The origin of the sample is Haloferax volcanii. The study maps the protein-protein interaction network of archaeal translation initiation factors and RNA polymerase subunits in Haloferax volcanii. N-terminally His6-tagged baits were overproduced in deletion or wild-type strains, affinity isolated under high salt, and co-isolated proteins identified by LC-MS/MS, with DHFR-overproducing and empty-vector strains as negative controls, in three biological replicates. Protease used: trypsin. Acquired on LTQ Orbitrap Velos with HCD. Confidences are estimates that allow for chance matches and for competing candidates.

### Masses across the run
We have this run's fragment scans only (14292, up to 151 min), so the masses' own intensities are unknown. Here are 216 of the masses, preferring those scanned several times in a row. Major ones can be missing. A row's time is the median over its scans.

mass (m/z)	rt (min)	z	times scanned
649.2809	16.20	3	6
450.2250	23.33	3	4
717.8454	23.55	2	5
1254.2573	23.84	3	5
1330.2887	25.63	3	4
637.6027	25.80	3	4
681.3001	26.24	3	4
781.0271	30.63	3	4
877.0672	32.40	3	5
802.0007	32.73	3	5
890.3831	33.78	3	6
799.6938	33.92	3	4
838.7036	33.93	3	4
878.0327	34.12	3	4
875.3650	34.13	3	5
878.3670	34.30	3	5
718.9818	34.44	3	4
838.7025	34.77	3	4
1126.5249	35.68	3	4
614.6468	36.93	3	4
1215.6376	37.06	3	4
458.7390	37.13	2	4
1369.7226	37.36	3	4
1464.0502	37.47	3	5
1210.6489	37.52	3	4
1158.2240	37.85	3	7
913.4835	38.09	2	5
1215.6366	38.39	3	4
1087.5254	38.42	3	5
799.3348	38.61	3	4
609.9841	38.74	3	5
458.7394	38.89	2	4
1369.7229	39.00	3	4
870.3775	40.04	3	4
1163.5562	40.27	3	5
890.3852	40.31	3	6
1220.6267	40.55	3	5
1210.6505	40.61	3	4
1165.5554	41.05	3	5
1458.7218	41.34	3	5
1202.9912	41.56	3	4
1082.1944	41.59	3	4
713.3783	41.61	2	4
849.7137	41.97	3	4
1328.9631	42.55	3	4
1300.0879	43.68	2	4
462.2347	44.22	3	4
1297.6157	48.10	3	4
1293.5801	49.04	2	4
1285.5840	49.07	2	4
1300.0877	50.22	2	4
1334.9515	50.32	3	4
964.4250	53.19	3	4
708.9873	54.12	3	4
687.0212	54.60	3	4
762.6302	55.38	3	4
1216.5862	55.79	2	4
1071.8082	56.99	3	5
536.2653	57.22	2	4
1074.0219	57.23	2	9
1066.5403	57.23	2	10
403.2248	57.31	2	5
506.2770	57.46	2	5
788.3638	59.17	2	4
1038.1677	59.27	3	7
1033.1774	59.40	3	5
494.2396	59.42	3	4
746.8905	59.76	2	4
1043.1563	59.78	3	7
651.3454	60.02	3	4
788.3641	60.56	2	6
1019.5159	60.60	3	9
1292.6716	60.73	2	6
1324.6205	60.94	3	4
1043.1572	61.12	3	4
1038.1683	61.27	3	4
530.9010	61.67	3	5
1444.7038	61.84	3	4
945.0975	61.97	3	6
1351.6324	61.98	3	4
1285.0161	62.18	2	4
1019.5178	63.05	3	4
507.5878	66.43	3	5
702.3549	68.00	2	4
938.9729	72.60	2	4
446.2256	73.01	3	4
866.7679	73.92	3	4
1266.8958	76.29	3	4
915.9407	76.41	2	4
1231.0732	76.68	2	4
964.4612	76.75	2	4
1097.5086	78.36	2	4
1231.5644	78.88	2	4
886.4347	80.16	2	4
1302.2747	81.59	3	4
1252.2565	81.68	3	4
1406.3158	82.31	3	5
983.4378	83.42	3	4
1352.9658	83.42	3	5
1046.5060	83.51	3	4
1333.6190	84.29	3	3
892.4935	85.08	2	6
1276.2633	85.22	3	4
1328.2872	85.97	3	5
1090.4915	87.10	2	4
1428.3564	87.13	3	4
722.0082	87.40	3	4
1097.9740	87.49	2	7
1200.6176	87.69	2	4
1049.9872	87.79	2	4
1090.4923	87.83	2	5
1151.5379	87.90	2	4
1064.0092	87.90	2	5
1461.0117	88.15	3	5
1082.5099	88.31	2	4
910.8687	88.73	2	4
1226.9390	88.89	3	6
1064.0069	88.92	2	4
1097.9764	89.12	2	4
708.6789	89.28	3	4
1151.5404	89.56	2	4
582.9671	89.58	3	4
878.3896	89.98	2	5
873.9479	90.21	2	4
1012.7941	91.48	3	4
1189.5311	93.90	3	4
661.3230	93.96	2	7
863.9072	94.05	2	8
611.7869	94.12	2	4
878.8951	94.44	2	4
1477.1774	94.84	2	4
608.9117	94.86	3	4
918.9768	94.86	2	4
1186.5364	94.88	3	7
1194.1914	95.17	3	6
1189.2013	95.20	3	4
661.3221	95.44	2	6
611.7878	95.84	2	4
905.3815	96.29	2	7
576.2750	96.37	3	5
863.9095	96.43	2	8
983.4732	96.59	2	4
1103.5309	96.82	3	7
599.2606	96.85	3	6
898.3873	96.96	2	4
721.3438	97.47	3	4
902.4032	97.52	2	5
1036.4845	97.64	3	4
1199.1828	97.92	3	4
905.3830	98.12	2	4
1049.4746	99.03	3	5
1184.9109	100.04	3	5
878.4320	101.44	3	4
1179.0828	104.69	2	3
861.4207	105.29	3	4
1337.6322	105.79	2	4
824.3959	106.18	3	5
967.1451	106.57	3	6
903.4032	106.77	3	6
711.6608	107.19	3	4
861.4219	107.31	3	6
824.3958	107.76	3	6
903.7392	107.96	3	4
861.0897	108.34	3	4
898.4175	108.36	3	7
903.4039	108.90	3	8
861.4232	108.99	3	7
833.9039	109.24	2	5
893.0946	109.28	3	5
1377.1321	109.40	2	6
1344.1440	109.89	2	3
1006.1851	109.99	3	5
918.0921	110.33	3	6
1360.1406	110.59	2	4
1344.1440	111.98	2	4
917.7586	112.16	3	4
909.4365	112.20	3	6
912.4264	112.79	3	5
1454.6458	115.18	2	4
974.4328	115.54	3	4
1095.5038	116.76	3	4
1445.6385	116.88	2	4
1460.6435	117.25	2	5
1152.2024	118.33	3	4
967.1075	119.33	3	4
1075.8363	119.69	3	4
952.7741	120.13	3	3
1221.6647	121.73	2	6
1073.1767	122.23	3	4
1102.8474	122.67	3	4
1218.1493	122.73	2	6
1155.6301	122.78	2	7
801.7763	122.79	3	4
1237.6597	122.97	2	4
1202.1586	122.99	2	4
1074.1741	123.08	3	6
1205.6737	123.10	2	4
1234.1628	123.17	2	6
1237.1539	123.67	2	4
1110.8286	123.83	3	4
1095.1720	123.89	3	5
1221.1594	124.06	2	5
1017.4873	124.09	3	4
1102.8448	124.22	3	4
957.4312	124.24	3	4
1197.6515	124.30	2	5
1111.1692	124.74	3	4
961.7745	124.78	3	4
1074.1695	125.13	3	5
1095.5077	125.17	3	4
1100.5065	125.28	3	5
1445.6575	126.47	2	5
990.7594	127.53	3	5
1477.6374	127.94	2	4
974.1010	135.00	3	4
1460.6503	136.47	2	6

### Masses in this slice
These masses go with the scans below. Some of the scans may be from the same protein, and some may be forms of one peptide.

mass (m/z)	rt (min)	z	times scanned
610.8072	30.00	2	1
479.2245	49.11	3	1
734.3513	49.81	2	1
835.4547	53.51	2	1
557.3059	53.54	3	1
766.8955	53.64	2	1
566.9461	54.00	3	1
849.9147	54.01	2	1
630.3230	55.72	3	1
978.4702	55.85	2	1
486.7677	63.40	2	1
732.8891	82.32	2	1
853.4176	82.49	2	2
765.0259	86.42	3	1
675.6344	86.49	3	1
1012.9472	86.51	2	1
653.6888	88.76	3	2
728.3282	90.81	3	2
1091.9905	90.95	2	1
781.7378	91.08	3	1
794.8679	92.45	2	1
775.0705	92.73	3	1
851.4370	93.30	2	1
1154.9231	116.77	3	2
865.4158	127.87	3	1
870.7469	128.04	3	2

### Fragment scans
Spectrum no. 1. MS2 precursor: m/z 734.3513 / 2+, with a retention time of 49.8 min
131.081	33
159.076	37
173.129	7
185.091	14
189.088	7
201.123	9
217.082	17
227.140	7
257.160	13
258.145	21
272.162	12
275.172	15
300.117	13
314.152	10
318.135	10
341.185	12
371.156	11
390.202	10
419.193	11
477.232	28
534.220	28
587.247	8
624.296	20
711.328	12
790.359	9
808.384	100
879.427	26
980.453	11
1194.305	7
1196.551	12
Fragment assignments: a(2) = 131.081; b(2) = 159.076; internal LS-CO = 173.129; internal PS = 185.091; internal SE-CO = 189.088; internal LS = 201.123; internal SE = 217.082; y(2)-H2O = 257.160; y(2)-NH3 = 258.145; b(3) = 272.162; y(2) = 275.172; b(4)-H2O = 341.185; y(3) = 390.202; internal PSFS = 419.193; y(4) = 477.232; internal PSFSD = 534.220; y(5) = 624.296; y(6) = 711.328; y(7)-H2O = 790.359; y(7) = 808.384; y(8) = 879.427; y(9) = 980.453; y(11) = 1196.551
Ranking:
#1 SALSETAPSFSDQK (confidence 0.99)
Source protein: BMP family protein (JK351_01470, A0A8T5CVQ1)

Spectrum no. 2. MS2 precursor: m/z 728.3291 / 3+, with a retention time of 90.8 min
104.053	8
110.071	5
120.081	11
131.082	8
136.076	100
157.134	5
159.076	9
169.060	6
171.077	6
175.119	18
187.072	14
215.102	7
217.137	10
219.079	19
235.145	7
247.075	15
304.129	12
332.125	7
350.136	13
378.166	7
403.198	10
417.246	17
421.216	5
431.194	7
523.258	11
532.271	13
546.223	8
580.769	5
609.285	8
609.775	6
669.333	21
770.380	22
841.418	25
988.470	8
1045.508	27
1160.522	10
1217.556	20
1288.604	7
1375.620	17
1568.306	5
Fragment assignments: imm. M = 104.053; imm. H = 110.071; imm. F = 120.081; imm. Y = 136.076; a(2) = 159.076; b(2)-H2O = 169.060; y(1) = 175.119; b(2) = 187.072; internal VD = 215.102; internal DM-CO = 219.079; internal DM = 247.075; b(3)-H2O = 332.125; b(3) = 350.136; internal YVD = 378.166; y(3) = 417.246; y(7)^2+ = 421.216; b(4)-H2O = 431.194; y(9)^2+ = 523.258; y(4) = 532.271; b(5)-H2O = 546.223; y(10)^2+ = 580.769; y(11)^2+ = 609.285; y(5) = 669.333; y(6) = 770.380; y(7) = 841.418; y(9) = 1045.508; y(11) = 1217.556; y(12) = 1288.604; y(13) = 1375.620
Ranking:
#1 EGYVDMISAGN[Deamidated]GFATHDIER (confidence 0.99)
Source protein: Ornithine cyclodeaminase (JK351_03835, A0A8T5BWY1)

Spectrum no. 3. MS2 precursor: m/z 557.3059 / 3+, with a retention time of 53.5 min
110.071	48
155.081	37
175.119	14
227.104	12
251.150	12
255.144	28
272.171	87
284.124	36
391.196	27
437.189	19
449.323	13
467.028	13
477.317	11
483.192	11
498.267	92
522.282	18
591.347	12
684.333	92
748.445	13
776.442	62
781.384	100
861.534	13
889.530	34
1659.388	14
Fragment assignments: imm. H = 110.071; internal PG = 155.081; y(1) = 175.119; internal EP = 227.104; internal LH = 251.150; y(2)-NH3 = 255.144; y(2) = 272.171; internal PGE = 284.124; y(7)^2+ = 391.196; a(4) = 449.323; b(4) = 477.317; y(4) = 498.267; y(6) = 684.333; a(9) = 748.445; b(9) = 776.442; y(7) = 781.384; a(10) = 861.534; b(10) = 889.530
Ranking:
#1 IILHGGAGGIPGEPEPR (confidence 0.90)
Source protein: Plant-type L-asparaginase (JK351_04110, A0A8T5BZ86)

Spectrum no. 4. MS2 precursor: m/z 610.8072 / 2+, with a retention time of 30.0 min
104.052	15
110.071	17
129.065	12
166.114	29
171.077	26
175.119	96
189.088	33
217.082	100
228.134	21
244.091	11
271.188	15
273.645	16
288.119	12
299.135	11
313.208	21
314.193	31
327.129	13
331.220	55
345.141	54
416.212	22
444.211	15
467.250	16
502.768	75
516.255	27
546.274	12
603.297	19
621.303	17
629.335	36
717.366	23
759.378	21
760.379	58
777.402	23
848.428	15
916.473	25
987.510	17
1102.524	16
Fragment assignments: imm. M = 104.052; internal AG = 129.065; y(1) = 175.119; a(2) = 189.088; b(2) = 217.082; internal AGV = 228.134; internal DAG = 244.091; b(3) = 288.119; y(2)-H2O = 313.208; y(2)-NH3 = 314.193; b(4)-H2O = 327.129; y(2) = 331.220; b(4) = 345.141; a(5) = 416.212; b(5) = 444.211; y(8)^2+ = 467.250; y(9)^2+ = 502.768; y(4)-NH3 = 516.255; y(5)-NH3 = 629.335; y(6)-NH3 = 760.379; y(6) = 777.402; y(8)-NH3 = 916.473; y(9)-NH3 = 987.510; y(10)-NH3 = 1102.524
Ranking:
#1 TDAGVMLSDRR (confidence 0.99)
Source protein: Plant-type L-asparaginase (JK351_04110, A0A8T5BZ86)

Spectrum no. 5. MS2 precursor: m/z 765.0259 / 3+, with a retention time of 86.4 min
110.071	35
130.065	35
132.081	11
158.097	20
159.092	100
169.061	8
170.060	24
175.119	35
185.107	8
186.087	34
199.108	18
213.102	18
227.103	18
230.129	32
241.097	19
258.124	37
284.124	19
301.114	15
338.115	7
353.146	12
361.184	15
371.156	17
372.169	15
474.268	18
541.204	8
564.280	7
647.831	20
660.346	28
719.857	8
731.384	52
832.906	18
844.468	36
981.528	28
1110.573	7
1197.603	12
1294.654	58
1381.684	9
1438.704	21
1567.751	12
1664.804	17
Fragment assignments: imm. H = 110.071; imm. W = 159.092; y(1) = 175.119; internal AN = 186.087; internal PE-CO = 199.108; internal PE = 227.103; a(2) = 230.129; b(2) = 258.124; internal DAP = 284.124; internal NAD = 301.114; y(3) = 361.184; internal PEGS = 371.156; b(3) = 372.169; y(4) = 474.268; b(5)-NH3 = 541.204; internal PSEHL = 564.280; y(11)^2+ = 647.831; y(5) = 660.346; y(13)^2+ = 719.857; y(6) = 731.384; y(15)^2+ = 832.906; y(7) = 844.468; y(8) = 981.528; y(9) = 1110.573; y(10) = 1197.603; y(11) = 1294.654; y(12) = 1381.684; y(13) = 1438.704; y(14) = 1567.751; y(15) = 1664.804
Ranking:
#1 WANADAPEGSPSEHLAWLADR (confidence 0.99)
Source protein: Plant-type L-asparaginase (JK351_04110, A0A8T5BZ86)

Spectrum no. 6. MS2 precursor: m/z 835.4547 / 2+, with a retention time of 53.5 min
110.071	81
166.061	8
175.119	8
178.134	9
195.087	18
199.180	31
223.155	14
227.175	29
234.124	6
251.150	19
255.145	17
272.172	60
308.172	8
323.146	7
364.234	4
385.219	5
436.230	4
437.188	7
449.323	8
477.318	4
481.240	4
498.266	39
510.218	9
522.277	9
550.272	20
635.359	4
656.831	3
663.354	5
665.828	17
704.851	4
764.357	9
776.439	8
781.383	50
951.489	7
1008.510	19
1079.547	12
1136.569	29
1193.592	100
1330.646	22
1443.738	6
The same neutral mass as scan 3, in a different charge state and at about the same time. Shared peaks include scan 3's b(4), b(9), y(1), y(2), y(4) and y(7).
Fragment assignments: imm. H = 110.071; y(1) = 175.119; internal HG = 195.087; a(2) = 199.180; internal LH-CO = 223.155; b(2) = 227.175; internal LH = 251.150; y(2)-NH3 = 255.145; y(2) = 272.172; internal LHG = 308.172; internal HGGA = 323.146; internal ILH = 364.234; a(4) = 449.323; b(4) = 477.318; y(4)-NH3 = 481.240; y(4) = 498.266; internal PGEPE = 510.218; y(14)^2+ = 665.828; y(7)-NH3 = 764.357; b(9) = 776.439; y(7) = 781.383; y(9) = 951.489; y(10) = 1008.510; y(11) = 1079.547; y(12) = 1136.569; y(13) = 1193.592; y(14) = 1330.646; y(15) = 1443.738
Ranking:
#1 IILHGGAGGIPGEPEPR (confidence 0.99)
Source protein: Plant-type L-asparaginase (JK351_04110, A0A8T5BZ86)

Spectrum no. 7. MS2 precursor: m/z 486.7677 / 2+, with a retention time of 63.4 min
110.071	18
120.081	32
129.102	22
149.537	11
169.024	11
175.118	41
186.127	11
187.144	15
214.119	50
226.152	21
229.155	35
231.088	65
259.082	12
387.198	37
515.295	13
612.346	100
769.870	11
Fragment assignments: imm. F = 120.081; y(1) = 175.118; a(2) = 186.127; b(2) = 214.119; internal PK = 226.152; y(3) = 387.198; y(4) = 515.295; y(5) = 612.346
Ranking:
#1 VNFPKPDR (confidence 0.99)
Source protein: ATP-binding protein (JK351_12610, A0A8T5CEP5)

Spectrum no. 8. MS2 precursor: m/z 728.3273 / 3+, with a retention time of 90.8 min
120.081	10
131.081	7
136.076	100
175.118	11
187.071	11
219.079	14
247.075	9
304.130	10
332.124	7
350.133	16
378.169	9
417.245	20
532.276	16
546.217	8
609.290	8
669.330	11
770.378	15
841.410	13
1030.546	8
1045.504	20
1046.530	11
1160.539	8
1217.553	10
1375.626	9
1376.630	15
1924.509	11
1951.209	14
Same precursor as scan 2 and at about the same time. Shared peaks include scan 2's y(3), y(4), y(5), y(6), y(7), y(9), y(11) and y(13).
Fragment assignments: imm. F = 120.081; imm. Y = 136.076; y(1) = 175.118; b(2) = 187.071; internal DM-CO = 219.079; internal DM = 247.075; b(3)-H2O = 332.124; b(3) = 350.133; y(3) = 417.245; y(4) = 532.276; b(5)-H2O = 546.217; y(5) = 669.330; y(6) = 770.378; y(7) = 841.410; y(9) = 1045.504; y(10) = 1160.539; y(11) = 1217.553; y(13) = 1375.626
Ranking:
#1 EGYVDMISAGN[Deamidated]GFATHDIER (confidence 0.98)
Source protein: Ornithine cyclodeaminase (JK351_03835, A0A8T5BWY1)

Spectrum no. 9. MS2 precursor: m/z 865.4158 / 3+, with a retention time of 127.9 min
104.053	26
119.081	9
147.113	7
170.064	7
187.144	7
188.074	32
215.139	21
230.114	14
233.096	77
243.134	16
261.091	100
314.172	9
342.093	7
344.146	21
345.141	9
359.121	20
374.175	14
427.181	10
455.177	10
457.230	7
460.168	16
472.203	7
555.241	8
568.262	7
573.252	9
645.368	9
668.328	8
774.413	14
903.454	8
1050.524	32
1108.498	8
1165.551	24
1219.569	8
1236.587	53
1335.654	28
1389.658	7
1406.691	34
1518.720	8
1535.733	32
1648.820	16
Fragment assignments: imm. M = 104.053; y(1) = 147.113; internal LT-CO = 187.144; internal LT = 215.139; internal TQ = 230.114; a(2) = 233.096; internal EL = 243.134; b(2) = 261.091; internal LEA = 314.172; internal DDL = 344.146; internal TQD = 345.141; internal QDD = 359.121; b(3) = 374.175; internal DDLL = 457.230; internal TQDD = 460.168; internal QDDL = 472.203; y(5) = 645.368; y(11)^2+ = 668.328; y(6) = 774.413; y(7) = 903.454; y(8) = 1050.524; y(9) = 1165.551; y(10)-NH3 = 1219.569; y(10) = 1236.587; y(11) = 1335.654; y(12)-NH3 = 1389.658; y(12) = 1406.691; y(13)-NH3 = 1518.720; y(13) = 1535.733; y(14) = 1648.820
Ranking:
#1 MELTQDDLLEAVADFEERDNLK (confidence 0.99)
Source protein: ATP-binding protein (JK351_12610, A0A8T5CEP5)

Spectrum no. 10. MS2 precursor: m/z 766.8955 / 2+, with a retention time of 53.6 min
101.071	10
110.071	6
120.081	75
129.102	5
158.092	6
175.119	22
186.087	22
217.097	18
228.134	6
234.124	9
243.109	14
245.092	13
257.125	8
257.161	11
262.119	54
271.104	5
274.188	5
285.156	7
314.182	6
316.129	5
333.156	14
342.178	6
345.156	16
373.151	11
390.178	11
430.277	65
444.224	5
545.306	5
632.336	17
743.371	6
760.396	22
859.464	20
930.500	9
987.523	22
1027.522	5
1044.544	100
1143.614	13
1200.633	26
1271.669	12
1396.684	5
Fragment assignments: imm. Q = 101.071; imm. F = 120.081; y(1)-NH3 = 158.092; y(1) = 175.119; internal NA = 186.087; internal VQ = 228.134; a(2) = 234.124; internal NAG = 243.109; b(2)-NH3 = 245.092; y(2)-NH3 = 257.161; b(2) = 262.119; y(2) = 274.188; internal AGVG = 285.156; b(3)-NH3 = 316.129; b(3) = 333.156; internal NAGV = 342.178; b(4)-NH3 = 373.151; b(4) = 390.178; y(4) = 430.277; y(5) = 545.306; y(6) = 632.336; y(7)-NH3 = 743.371; y(7) = 760.396; y(8) = 859.464; y(9) = 930.500; y(10) = 987.523; y(11)-NH3 = 1027.522; y(11) = 1044.544; y(12) = 1143.614; y(13) = 1200.633; y(14) = 1271.669
Ranking:
#1 FNAGVGGAVQSDGVVR (confidence 0.99)
Source protein: Plant-type L-asparaginase (JK351_04110, A0A8T5BZ86)

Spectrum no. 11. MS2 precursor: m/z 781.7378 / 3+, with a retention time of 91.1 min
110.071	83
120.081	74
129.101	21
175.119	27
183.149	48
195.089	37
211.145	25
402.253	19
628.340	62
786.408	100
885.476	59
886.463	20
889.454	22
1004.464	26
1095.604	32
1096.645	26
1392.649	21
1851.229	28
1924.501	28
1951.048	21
Fragment assignments: imm. F = 120.081; y(1) = 175.119; internal PL-CO = 183.149; internal PL = 211.145; y(3) = 402.253; y(5) = 628.340; b(7) = 786.408; y(8) = 885.476; y(10) = 1095.604
Ranking:
#1 FKPENVAEGEFPLVGTPEQVR (confidence 0.90)
Source protein: LLM class flavin-dependent oxidoreductase (JK351_03360, A0A8T5CBD1)

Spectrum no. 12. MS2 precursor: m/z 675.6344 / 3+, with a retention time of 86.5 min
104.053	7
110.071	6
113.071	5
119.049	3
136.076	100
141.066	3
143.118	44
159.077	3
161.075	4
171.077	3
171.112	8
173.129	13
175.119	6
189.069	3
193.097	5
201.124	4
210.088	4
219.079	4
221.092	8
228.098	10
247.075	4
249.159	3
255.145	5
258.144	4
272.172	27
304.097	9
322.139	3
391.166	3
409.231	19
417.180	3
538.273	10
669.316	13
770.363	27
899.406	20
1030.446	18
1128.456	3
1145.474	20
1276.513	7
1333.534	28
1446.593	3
Fragment assignments: imm. M = 104.053; imm. H = 110.071; imm. Y = 136.076; internal GT-H2O = 141.066; a(2) = 143.118; internal GT = 159.077; internal GM-CO = 161.075; b(2) = 171.112; internal SL-CO = 173.129; y(1) = 175.119; internal GM = 189.069; internal YG-CO = 193.097; internal SL = 201.124; internal MD-CO = 219.079; internal YG = 221.092; internal MD = 247.075; y(2)-NH3 = 255.145; internal SLG = 258.144; y(2) = 272.172; internal GMD = 304.097; internal YGT = 322.139; y(3) = 409.231; internal LGMD = 417.180; y(4) = 538.273; y(5) = 669.316; y(6) = 770.363; y(7) = 899.406; y(8) = 1030.446; y(9)-NH3 = 1128.456; y(9) = 1145.474; y(10) = 1276.513; y(11) = 1333.534
Ranking:
#1 GLYGTSLGMDMETMEHPR (confidence 0.99)
Source protein: Ornithine cyclodeaminase (JK351_03835, A0A8T5BWY1)

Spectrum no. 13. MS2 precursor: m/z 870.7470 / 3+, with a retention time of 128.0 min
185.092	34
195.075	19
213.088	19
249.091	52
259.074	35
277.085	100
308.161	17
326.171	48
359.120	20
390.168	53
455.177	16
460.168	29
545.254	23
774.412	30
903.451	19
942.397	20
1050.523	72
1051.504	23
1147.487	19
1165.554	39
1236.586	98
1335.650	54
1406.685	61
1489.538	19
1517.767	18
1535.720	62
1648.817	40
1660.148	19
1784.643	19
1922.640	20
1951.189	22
Relative to scan 9, this peptide measures about 15.99 Da heavier. Shared peaks include scan 9's y(7), y(8), y(9), y(10), y(11), y(12), y(13) and y(14). Shifted by that mass: scan 9's b(2) to 277.085, b(3) to 390.168.
Fragment assignments: b(2)-CH4SO = 213.088; a(2) = 249.091; b(2)-H2O = 259.074; b(2) = 277.085; b(3)-CH4SO = 326.171; internal QDD = 359.120; b(3) = 390.168; internal TQDD = 460.168; y(6) = 774.412; y(7) = 903.451; y(8) = 1050.523; y(18)-H2O^2+ = 1051.504; y(9) = 1165.554; y(10) = 1236.586; y(11) = 1335.650; y(12) = 1406.685; y(13) = 1535.720; y(14) = 1648.817
Ranking:
#1 M[Oxidation]ELTQDDLLEAVADFEERDNLK (confidence 0.99)
Source protein: ATP-binding protein (JK351_12610, A0A8T5CEP5)

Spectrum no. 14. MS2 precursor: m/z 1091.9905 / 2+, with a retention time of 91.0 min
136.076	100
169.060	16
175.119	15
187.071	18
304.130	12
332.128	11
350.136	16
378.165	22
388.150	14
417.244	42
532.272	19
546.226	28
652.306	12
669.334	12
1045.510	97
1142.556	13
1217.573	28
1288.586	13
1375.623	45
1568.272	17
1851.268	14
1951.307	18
Same neutral mass as scan 2, at another charge and at about the same time. Recurring here: scan 2's y(1), y(3), y(4), y(5), y(9), y(11), y(12) and y(13).
Fragment assignments: imm. Y = 136.076; b(2)-H2O = 169.060; y(1) = 175.119; b(2) = 187.071; b(3)-H2O = 332.128; b(3) = 350.136; internal YVD = 378.165; y(3) = 417.244; y(4) = 532.272; b(5)-H2O = 546.226; y(5)-NH3 = 652.306; y(5) = 669.334; y(9) = 1045.510; y(11) = 1217.573; y(12) = 1288.586; y(13) = 1375.623
Ranking:
#1 EGYVDMISAGN[Deamidated]GFATHDIER (confidence 0.98)
Source protein: Ornithine cyclodeaminase (JK351_03835, A0A8T5BWY1)

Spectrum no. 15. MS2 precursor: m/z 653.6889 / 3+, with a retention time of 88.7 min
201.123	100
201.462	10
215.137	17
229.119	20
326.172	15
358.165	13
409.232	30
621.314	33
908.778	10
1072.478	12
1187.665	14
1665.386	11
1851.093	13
Fragment assignments: a(2) = 201.123; b(2) = 229.119; internal PDL = 326.172; b(3) = 358.165; y(3) = 409.232; y(5) = 621.314; y(10) = 1187.665
Ranking:
#1 DIELTVTPDLIKPDHPR (confidence 0.90)
Source protein: Vitamin B12-dependent ribonucleotide reductase (JK351_13515, A0A8T5CFG5)

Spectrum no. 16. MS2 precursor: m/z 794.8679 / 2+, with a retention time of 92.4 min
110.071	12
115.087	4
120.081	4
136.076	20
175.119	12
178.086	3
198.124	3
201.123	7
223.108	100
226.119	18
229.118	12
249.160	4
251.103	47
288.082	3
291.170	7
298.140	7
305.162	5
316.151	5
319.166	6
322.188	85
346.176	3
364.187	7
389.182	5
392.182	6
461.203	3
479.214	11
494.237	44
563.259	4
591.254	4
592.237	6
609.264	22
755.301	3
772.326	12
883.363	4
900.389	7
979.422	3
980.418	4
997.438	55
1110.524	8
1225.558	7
Fragment assignments: imm. F = 120.081; imm. Y = 136.076; y(1) = 175.119; internal PQ-CO = 198.124; internal ID-CO = 201.123; a(2) = 223.108; internal PQ = 226.119; internal ID = 229.118; b(2) = 251.103; internal N[Deamidated]GD = 288.082; y(2)-NH3 = 305.162; y(2) = 322.188; b(3)-H2O = 346.176; b(3) = 364.187; internal PQY = 389.182; internal YID = 392.182; b(4)-H2O = 461.203; b(4) = 479.214; y(4) = 494.237; y(5)-H2O = 591.254; y(5)-NH3 = 592.237; y(5) = 609.264; y(6)-NH3 = 755.301; y(6) = 772.326; y(7)-NH3 = 883.363; y(7) = 900.389; y(8)-H2O = 979.422; y(8)-NH3 = 980.418; y(8) = 997.438; y(9) = 1110.524; y(10) = 1225.558
Ranking:
#1 SYIDLPQYN[Deamidated]GDFR (confidence 0.99)
Source protein: Alanine dehydrogenase (ala, A0A6C0UNH3)

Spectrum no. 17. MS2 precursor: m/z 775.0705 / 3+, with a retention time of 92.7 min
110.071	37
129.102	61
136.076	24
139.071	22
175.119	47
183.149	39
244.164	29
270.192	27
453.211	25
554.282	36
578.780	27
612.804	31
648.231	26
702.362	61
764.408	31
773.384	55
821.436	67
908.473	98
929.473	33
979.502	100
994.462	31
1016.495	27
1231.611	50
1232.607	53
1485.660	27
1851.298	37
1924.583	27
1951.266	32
Fragment assignments: imm. Y = 136.076; y(1) = 175.119; b(2) = 270.192; y(4) = 554.282; b(12)-H2O^2+ = 578.780; b(6) = 702.362; y(6) = 764.408; b(7) = 773.384; y(7) = 821.436; y(8) = 908.473; b(9) = 929.473; y(9) = 979.502; b(13) = 1231.611; b(13) iso1 = 1232.607
Ranking:
#1 LRPYGDAVGSTGGIASGPITFMR (confidence 0.99)
Source protein: Vitamin B12-dependent ribonucleotide reductase (JK351_13515, A0A8T5CFG5)

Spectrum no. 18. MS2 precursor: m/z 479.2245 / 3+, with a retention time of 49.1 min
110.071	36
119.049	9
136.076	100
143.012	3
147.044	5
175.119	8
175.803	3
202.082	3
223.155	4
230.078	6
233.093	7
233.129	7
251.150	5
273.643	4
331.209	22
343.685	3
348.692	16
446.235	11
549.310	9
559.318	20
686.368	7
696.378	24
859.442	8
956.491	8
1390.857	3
Fragment assignments: imm. H = 110.071; imm. Y = 136.076; y(1) = 175.119; internal NS = 202.082; internal HL-CO = 223.155; internal DN = 230.078; internal HL = 251.150; y(3) = 331.209; y(6)^2+ = 348.692; y(4) = 446.235; y(5) = 559.318; y(6) = 696.378; y(7) = 859.442; y(8) = 956.491
Ranking:
#1 YDNSPYHLDVGR (confidence 0.99)
Source protein: Uncharacterized protein (JK351_19910, A0A8T5CTK7)

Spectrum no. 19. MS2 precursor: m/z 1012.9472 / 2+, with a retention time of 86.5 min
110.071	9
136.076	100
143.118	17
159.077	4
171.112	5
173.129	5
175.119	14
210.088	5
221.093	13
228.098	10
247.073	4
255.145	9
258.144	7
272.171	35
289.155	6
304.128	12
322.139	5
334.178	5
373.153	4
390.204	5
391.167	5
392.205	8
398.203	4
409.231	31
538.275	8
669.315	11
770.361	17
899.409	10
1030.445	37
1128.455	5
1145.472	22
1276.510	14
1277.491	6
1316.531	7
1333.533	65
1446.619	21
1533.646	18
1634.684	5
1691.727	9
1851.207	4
Same neutral mass as scan 12, at another charge and at about the same time. Shared peaks include scan 12's y(4), y(5), y(6), y(7), y(8), y(9), y(10) and y(11).
Fragment assignments: imm. H = 110.071; imm. Y = 136.076; a(2) = 143.118; internal GT = 159.077; b(2) = 171.112; y(1) = 175.119; internal YG = 221.093; internal MD = 247.073; y(2)-NH3 = 255.145; internal SLG = 258.144; y(2) = 272.171; internal YGT-H2O = 304.128; internal YGT = 322.139; b(3) = 334.178; y(3)-NH3 = 392.205; y(3) = 409.231; y(4) = 538.275; y(5) = 669.315; y(6) = 770.361; y(7) = 899.409; y(8) = 1030.445; y(9)-NH3 = 1128.455; y(9) = 1145.472; y(10) = 1276.510; y(11) = 1333.533; y(12) = 1446.619; y(13) = 1533.646; y(14) = 1634.684; y(15) = 1691.727
Ranking:
#1 GLYGTSLGMDMETMEHPR (confidence 0.99)
Source protein: Ornithine cyclodeaminase (JK351_03835, A0A8T5BWY1)

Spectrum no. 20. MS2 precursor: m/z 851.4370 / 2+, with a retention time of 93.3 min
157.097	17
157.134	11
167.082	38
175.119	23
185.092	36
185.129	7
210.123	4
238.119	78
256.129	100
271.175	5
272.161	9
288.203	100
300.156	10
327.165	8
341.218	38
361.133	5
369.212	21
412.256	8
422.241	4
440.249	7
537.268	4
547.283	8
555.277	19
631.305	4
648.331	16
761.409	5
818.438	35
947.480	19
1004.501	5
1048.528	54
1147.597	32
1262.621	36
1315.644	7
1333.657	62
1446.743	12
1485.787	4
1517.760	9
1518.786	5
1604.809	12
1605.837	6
Fragment assignments: a(2) = 157.097; internal AI-CO = 157.134; b(2)-H2O = 167.082; y(1) = 175.119; b(2) = 185.092; internal AI = 185.129; b(3)-H2O = 238.119; b(3) = 256.129; y(2)-NH3 = 271.175; internal SAI = 272.161; y(2) = 288.203; internal IAD = 300.156; a(4) = 341.218; internal TGSD = 361.133; b(4) = 369.212; a(5) = 412.256; b(5)-H2O = 422.241; b(5) = 440.249; b(6)-H2O = 537.268; y(5) = 547.283; b(6) = 555.277; y(6)-NH3 = 631.305; y(6) = 648.331; y(7) = 761.409; y(8) = 818.438; y(9) = 947.480; y(10) = 1048.528; y(11) = 1147.597; y(12) = 1262.621; y(13)-H2O = 1315.644; y(13) = 1333.657; y(14) = 1446.743; y(16) = 1604.809
Ranking:
#1 PSAIADVTEGLTGSDLR (confidence 0.99)
Source protein: ATP-binding protein (JK351_12610, A0A8T5CEP5)

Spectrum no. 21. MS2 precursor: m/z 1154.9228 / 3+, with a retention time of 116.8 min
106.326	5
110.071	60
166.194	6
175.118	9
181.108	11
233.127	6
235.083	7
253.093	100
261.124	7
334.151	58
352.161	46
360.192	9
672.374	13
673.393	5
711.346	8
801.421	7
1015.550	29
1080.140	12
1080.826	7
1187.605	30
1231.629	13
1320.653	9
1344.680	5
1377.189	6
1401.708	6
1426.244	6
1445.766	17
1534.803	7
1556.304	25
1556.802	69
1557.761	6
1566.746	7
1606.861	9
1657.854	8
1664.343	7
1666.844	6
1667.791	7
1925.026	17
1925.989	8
Fragment assignments: imm. H = 110.071; y(1) = 175.118; internal PY-CO = 233.127; b(2)-H2O = 235.083; b(2) = 253.093; internal PY = 261.124; b(3)-H2O = 334.151; b(3) = 352.161; internal VPY = 360.192; y(6) = 672.374; b(6) = 711.346; y(7) = 801.421; y(9) = 1015.550; y(11) = 1231.629; y(27)^2+ = 1426.244; y(13) = 1445.766; y(29)^2+ = 1556.304; y(29)^2+ iso1 = 1556.802; y(15) = 1657.854
Ranking:
#1 HDVPYVLAGSIRDDGPLPDTITDTIEAQNAIR (confidence 0.90)
Source protein: Ornithine cyclodeaminase (JK351_03835, A0A8T5BWY1)

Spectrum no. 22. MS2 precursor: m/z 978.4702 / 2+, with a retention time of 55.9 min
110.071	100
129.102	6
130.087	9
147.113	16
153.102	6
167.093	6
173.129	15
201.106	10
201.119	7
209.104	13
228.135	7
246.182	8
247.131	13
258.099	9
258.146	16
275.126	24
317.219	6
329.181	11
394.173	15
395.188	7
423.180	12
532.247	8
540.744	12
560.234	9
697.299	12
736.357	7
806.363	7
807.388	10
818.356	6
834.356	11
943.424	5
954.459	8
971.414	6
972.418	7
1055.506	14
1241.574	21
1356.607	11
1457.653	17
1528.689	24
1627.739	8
Fragment assignments: a(2) = 173.129; b(2) = 201.119; internal VGA = 228.135; b(3) = 258.146; b(4) = 329.181; y(8) = 736.357; y(9) = 807.388; y(10) = 954.459; y(11) = 1055.506; y(13) = 1241.574; y(14) = 1356.607; y(15) = 1457.653; y(16) = 1528.689; y(17) = 1627.739
Ranking:
#1 TVGAVATDGETFASATSTGGR (confidence 0.99)
Source protein: Plant-type L-asparaginase (JK351_04110, A0A8T5BZ86)

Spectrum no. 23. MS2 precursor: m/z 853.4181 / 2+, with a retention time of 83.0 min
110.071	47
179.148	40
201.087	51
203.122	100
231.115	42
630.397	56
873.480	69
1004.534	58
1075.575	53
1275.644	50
Fragment assignments: internal AE = 201.087; a(2) = 203.122; b(2) = 231.115; y(6) = 630.397; y(9) = 873.480; y(10) = 1004.534; y(11) = 1075.575; y(13) = 1275.644
Ranking:
#1 MVAEAEAMGADAVVSVR (confidence 0.90)
Source protein: UPF0145 protein JK351_01350 (JK351_01350, A0A8T5BX32)

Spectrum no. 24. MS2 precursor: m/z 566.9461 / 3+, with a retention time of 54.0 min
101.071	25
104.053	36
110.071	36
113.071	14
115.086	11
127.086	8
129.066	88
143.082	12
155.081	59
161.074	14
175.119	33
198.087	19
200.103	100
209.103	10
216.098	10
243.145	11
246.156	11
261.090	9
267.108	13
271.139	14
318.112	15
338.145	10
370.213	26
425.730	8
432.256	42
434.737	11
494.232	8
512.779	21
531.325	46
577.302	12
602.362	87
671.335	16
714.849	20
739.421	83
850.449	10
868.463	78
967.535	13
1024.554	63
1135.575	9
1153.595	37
Fragment assignments: a(2) = 101.071; imm. M = 104.053; imm. H = 110.071; internal AA-CO = 115.086; b(2) = 129.066; internal AA = 143.082; y(1) = 175.119; internal ASG-H2O = 198.087; b(3) = 200.103; internal HA = 209.103; internal ASG = 216.098; a(4) = 243.145; y(2) = 246.156; internal ME = 261.090; internal EH = 267.108; b(4) = 271.139; internal GME = 318.112; internal EHA = 338.145; y(7)^2+ = 370.213; y(8)-H2O^2+ = 425.730; y(4) = 432.256; y(8)^2+ = 434.737; y(10)^2+ = 512.779; y(5) = 531.325; y(11)^2+ = 577.302; y(6) = 602.362; y(13)^2+ = 671.335; y(14)^2+ = 714.849; y(7) = 739.421; y(8)-H2O = 850.449; y(8) = 868.463; y(9) = 967.535; y(10) = 1024.554; y(11)-H2O = 1135.575; y(11) = 1153.595
Ranking:
#1 AGAASGMEGVEHAVSVAR (confidence 0.99)
Source protein: Plant-type L-asparaginase (JK351_04110, A0A8T5BZ86)

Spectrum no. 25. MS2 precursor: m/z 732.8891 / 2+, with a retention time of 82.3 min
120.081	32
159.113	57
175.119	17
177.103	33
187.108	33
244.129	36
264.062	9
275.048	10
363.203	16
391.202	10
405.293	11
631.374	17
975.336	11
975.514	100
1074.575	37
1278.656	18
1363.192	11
Fragment assignments: imm. F = 120.081; a(2) = 159.113; y(1) = 175.119; b(2) = 187.108; b(3) = 244.129; a(4) = 363.203; b(4) = 391.202; y(5) = 631.374; y(9) = 975.514; y(10) = 1074.575; y(12) = 1278.656
Ranking:
#1 SVGFVGGTETELIR (confidence 0.90)
Source protein: BMP family protein (JK351_01470, A0A8T5CVQ1)

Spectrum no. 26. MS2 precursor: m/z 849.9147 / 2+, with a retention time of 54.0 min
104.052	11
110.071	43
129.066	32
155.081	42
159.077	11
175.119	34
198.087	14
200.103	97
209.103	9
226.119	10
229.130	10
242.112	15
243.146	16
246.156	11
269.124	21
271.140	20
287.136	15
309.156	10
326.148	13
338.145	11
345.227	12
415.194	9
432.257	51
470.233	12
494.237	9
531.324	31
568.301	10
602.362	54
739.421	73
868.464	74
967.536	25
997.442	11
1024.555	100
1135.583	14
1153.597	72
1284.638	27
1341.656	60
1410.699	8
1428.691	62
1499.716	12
The same neutral mass as scan 24, in a different charge state and at about the same time. The peaks in common include scan 24's y(4), y(5), y(6), y(7), y(8), y(9), y(10) and y(11).
Fragment assignments: imm. M = 104.052; imm. H = 110.071; b(2) = 129.066; internal AS = 159.077; y(1) = 175.119; b(3) = 200.103; internal HA = 209.103; y(2)-NH3 = 229.130; a(4) = 243.146; y(2) = 246.156; b(4) = 271.140; internal GAAS = 287.136; internal EHA = 338.145; y(3) = 345.227; b(6) = 415.194; y(4) = 432.257; y(5) = 531.324; y(11)-H2O^2+ = 568.301; y(6) = 602.362; y(7) = 739.421; y(8) = 868.464; y(9) = 967.536; y(10) = 1024.555; y(11)-H2O = 1135.583; y(11) = 1153.597; y(12) = 1284.638; y(13) = 1341.656; y(14) = 1428.691; y(15) = 1499.716
Ranking:
#1 AGAASGMEGVEHAVSVAR (confidence 0.99)
Source protein: Plant-type L-asparaginase (JK351_04110, A0A8T5BZ86)

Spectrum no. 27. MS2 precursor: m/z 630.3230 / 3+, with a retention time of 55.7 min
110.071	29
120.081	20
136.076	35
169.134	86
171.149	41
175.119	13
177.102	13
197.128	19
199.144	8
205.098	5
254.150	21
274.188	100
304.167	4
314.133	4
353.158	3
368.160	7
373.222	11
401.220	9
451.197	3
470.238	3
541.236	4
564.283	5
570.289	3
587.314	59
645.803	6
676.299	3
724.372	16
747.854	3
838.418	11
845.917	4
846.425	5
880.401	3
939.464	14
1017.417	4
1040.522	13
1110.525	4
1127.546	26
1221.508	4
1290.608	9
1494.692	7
Fragment assignments: imm. H = 110.071; imm. F = 120.081; imm. Y = 136.076; internal VP-CO = 169.134; a(2) = 171.149; y(1) = 175.119; internal GF-CO = 177.102; internal VP = 197.128; b(2) = 199.144; internal GF = 205.098; internal PVG = 254.150; y(2) = 274.188; internal VGF = 304.167; internal PTD = 314.133; internal TNH = 353.158; internal GFY = 368.160; internal PVGF = 401.220; internal HPTD = 451.197; y(8)^2+ = 470.238; y(10)^2+ = 564.283; y(5)-NH3 = 570.289; y(5) = 587.314; y(11)^2+ = 645.803; y(6) = 724.372; y(13)^2+ = 747.854; y(7) = 838.418; y(15)^2+ = 845.917; y(15)^2+ iso1 = 846.425; y(8) = 939.464; y(9) = 1040.522; y(10)-NH3 = 1110.525; y(10) = 1127.546; y(11) = 1290.608; y(13) = 1494.692
Ranking:
#1 VVPVGFYSTTNHPTDVR (confidence 0.99)
Source protein: Ornithine cyclodeaminase (JK351_03835, A0A8T5BWY1)

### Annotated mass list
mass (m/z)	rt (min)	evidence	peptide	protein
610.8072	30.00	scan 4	TDAGVMLSDRR	Plant-type L-asparaginase (A0A8T5BZ86)
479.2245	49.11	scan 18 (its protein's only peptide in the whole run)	YDNSPYHLDVGR	Uncharacterized protein (A0A8T5CTK7) (rests on one peptide)
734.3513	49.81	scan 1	SALSETAPSFSDQK	BMP family protein (A0A8T5CVQ1)
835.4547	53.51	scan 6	IILHGGAGGIPGEPEPR	Plant-type L-asparaginase (A0A8T5BZ86)
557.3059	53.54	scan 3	IILHGGAGGIPGEPEPR	Plant-type L-asparaginase (A0A8T5BZ86)
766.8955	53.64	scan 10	FNAGVGGAVQSDGVVR	Plant-type L-asparaginase (A0A8T5BZ86)
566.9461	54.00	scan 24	AGAASGMEGVEHAVSVAR	Plant-type L-asparaginase (A0A8T5BZ86)
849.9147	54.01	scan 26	AGAASGMEGVEHAVSVAR	Plant-type L-asparaginase (A0A8T5BZ86)
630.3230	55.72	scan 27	VVPVGFYSTTNHPTDVR	Ornithine cyclodeaminase (A0A8T5BWY1)
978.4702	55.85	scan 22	TVGAVATDGETFASATSTGGR	Plant-type L-asparaginase (A0A8T5BZ86)
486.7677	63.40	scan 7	VNFPKPDR	ATP-binding protein (A0A8T5CEP5)
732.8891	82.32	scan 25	SVGFVGGTETELIR	BMP family protein (A0A8T5CVQ1)
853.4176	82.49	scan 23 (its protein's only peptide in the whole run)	MVAEAEAMGADAVVSVR	UPF0145 protein JK351_01350 (A0A8T5BX32) (rests on one peptide)
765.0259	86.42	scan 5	WANADAPEGSPSEHLAWLADR	Plant-type L-asparaginase (A0A8T5BZ86)
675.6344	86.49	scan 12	GLYGTSLGMDMETMEHPR	Ornithine cyclodeaminase (A0A8T5BWY1)
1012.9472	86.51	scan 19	GLYGTSLGMDMETMEHPR	Ornithine cyclodeaminase (A0A8T5BWY1)
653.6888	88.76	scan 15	DIELTVTPDLIKPDHPR	Vitamin B12-dependent ribonucleotide reductase (A0A8T5CFG5)
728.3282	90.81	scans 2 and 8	EGYVDMISAGN[Deamidated]GFATHDIER	Ornithine cyclodeaminase (A0A8T5BWY1)
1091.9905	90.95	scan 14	EGYVDMISAGN[Deamidated]GFATHDIER	Ornithine cyclodeaminase (A0A8T5BWY1)
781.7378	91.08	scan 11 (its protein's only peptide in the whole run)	FKPENVAEGEFPLVGTPEQVR	LLM class flavin-dependent oxidoreductase (A0A8T5CBD1) (rests on one peptide)
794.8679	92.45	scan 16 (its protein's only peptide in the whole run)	SYIDLPQYN[Deamidated]GDFR	ala (rests on one peptide)
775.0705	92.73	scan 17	LRPYGDAVGSTGGIASGPITFMR	Vitamin B12-dependent ribonucleotide reductase (A0A8T5CFG5)
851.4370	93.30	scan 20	PSAIADVTEGLTGSDLR	ATP-binding protein (A0A8T5CEP5)
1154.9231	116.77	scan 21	HDVPYVLAGSIRDDGPLPDTITDTIEAQNAIR	Ornithine cyclodeaminase (A0A8T5BWY1)
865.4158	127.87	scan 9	MELTQDDLLEAVADFEERDNLK	ATP-binding protein (A0A8T5CEP5)
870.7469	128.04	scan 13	M[Oxidation]ELTQDDLLEAVADFEERDNLK	ATP-binding protein (A0A8T5CEP5)

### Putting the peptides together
- Scans 1 and 25: 2 peptides of BMP family protein (JK351_01470, A0A8T5CVQ1). These scans cover residues 133-146 and 198-211 of its 377 residues.
- Scans 2, 8, 12, 14, 19, 21 and 27: 4 peptides of Ornithine cyclodeaminase (JK351_03835, A0A8T5BWY1). These scans cover residues 92-108, 229-266 and 305-336 of its 416 residues.
- Scans 3, 4, 5, 6, 10, 22, 24 and 26: 6 peptides of Plant-type L-asparaginase (JK351_04110, A0A8T5BZ86). These scans cover residues 3-19, 53-97, 137-157 and 223-243 of its 342 residues.
- Scans 7, 9, 13 and 20: 3 peptides of ATP-binding protein (JK351_12610, A0A8T5CEP5). These scans cover residues 346-353, 374-390 and 406-427 of its 474 residues.
- Scans 15 and 17: 2 peptides of Vitamin B12-dependent ribonucleotide reductase (JK351_13515, A0A8T5CFG5). These scans cover residues 77-93 and 214-236 of its 1033 residues.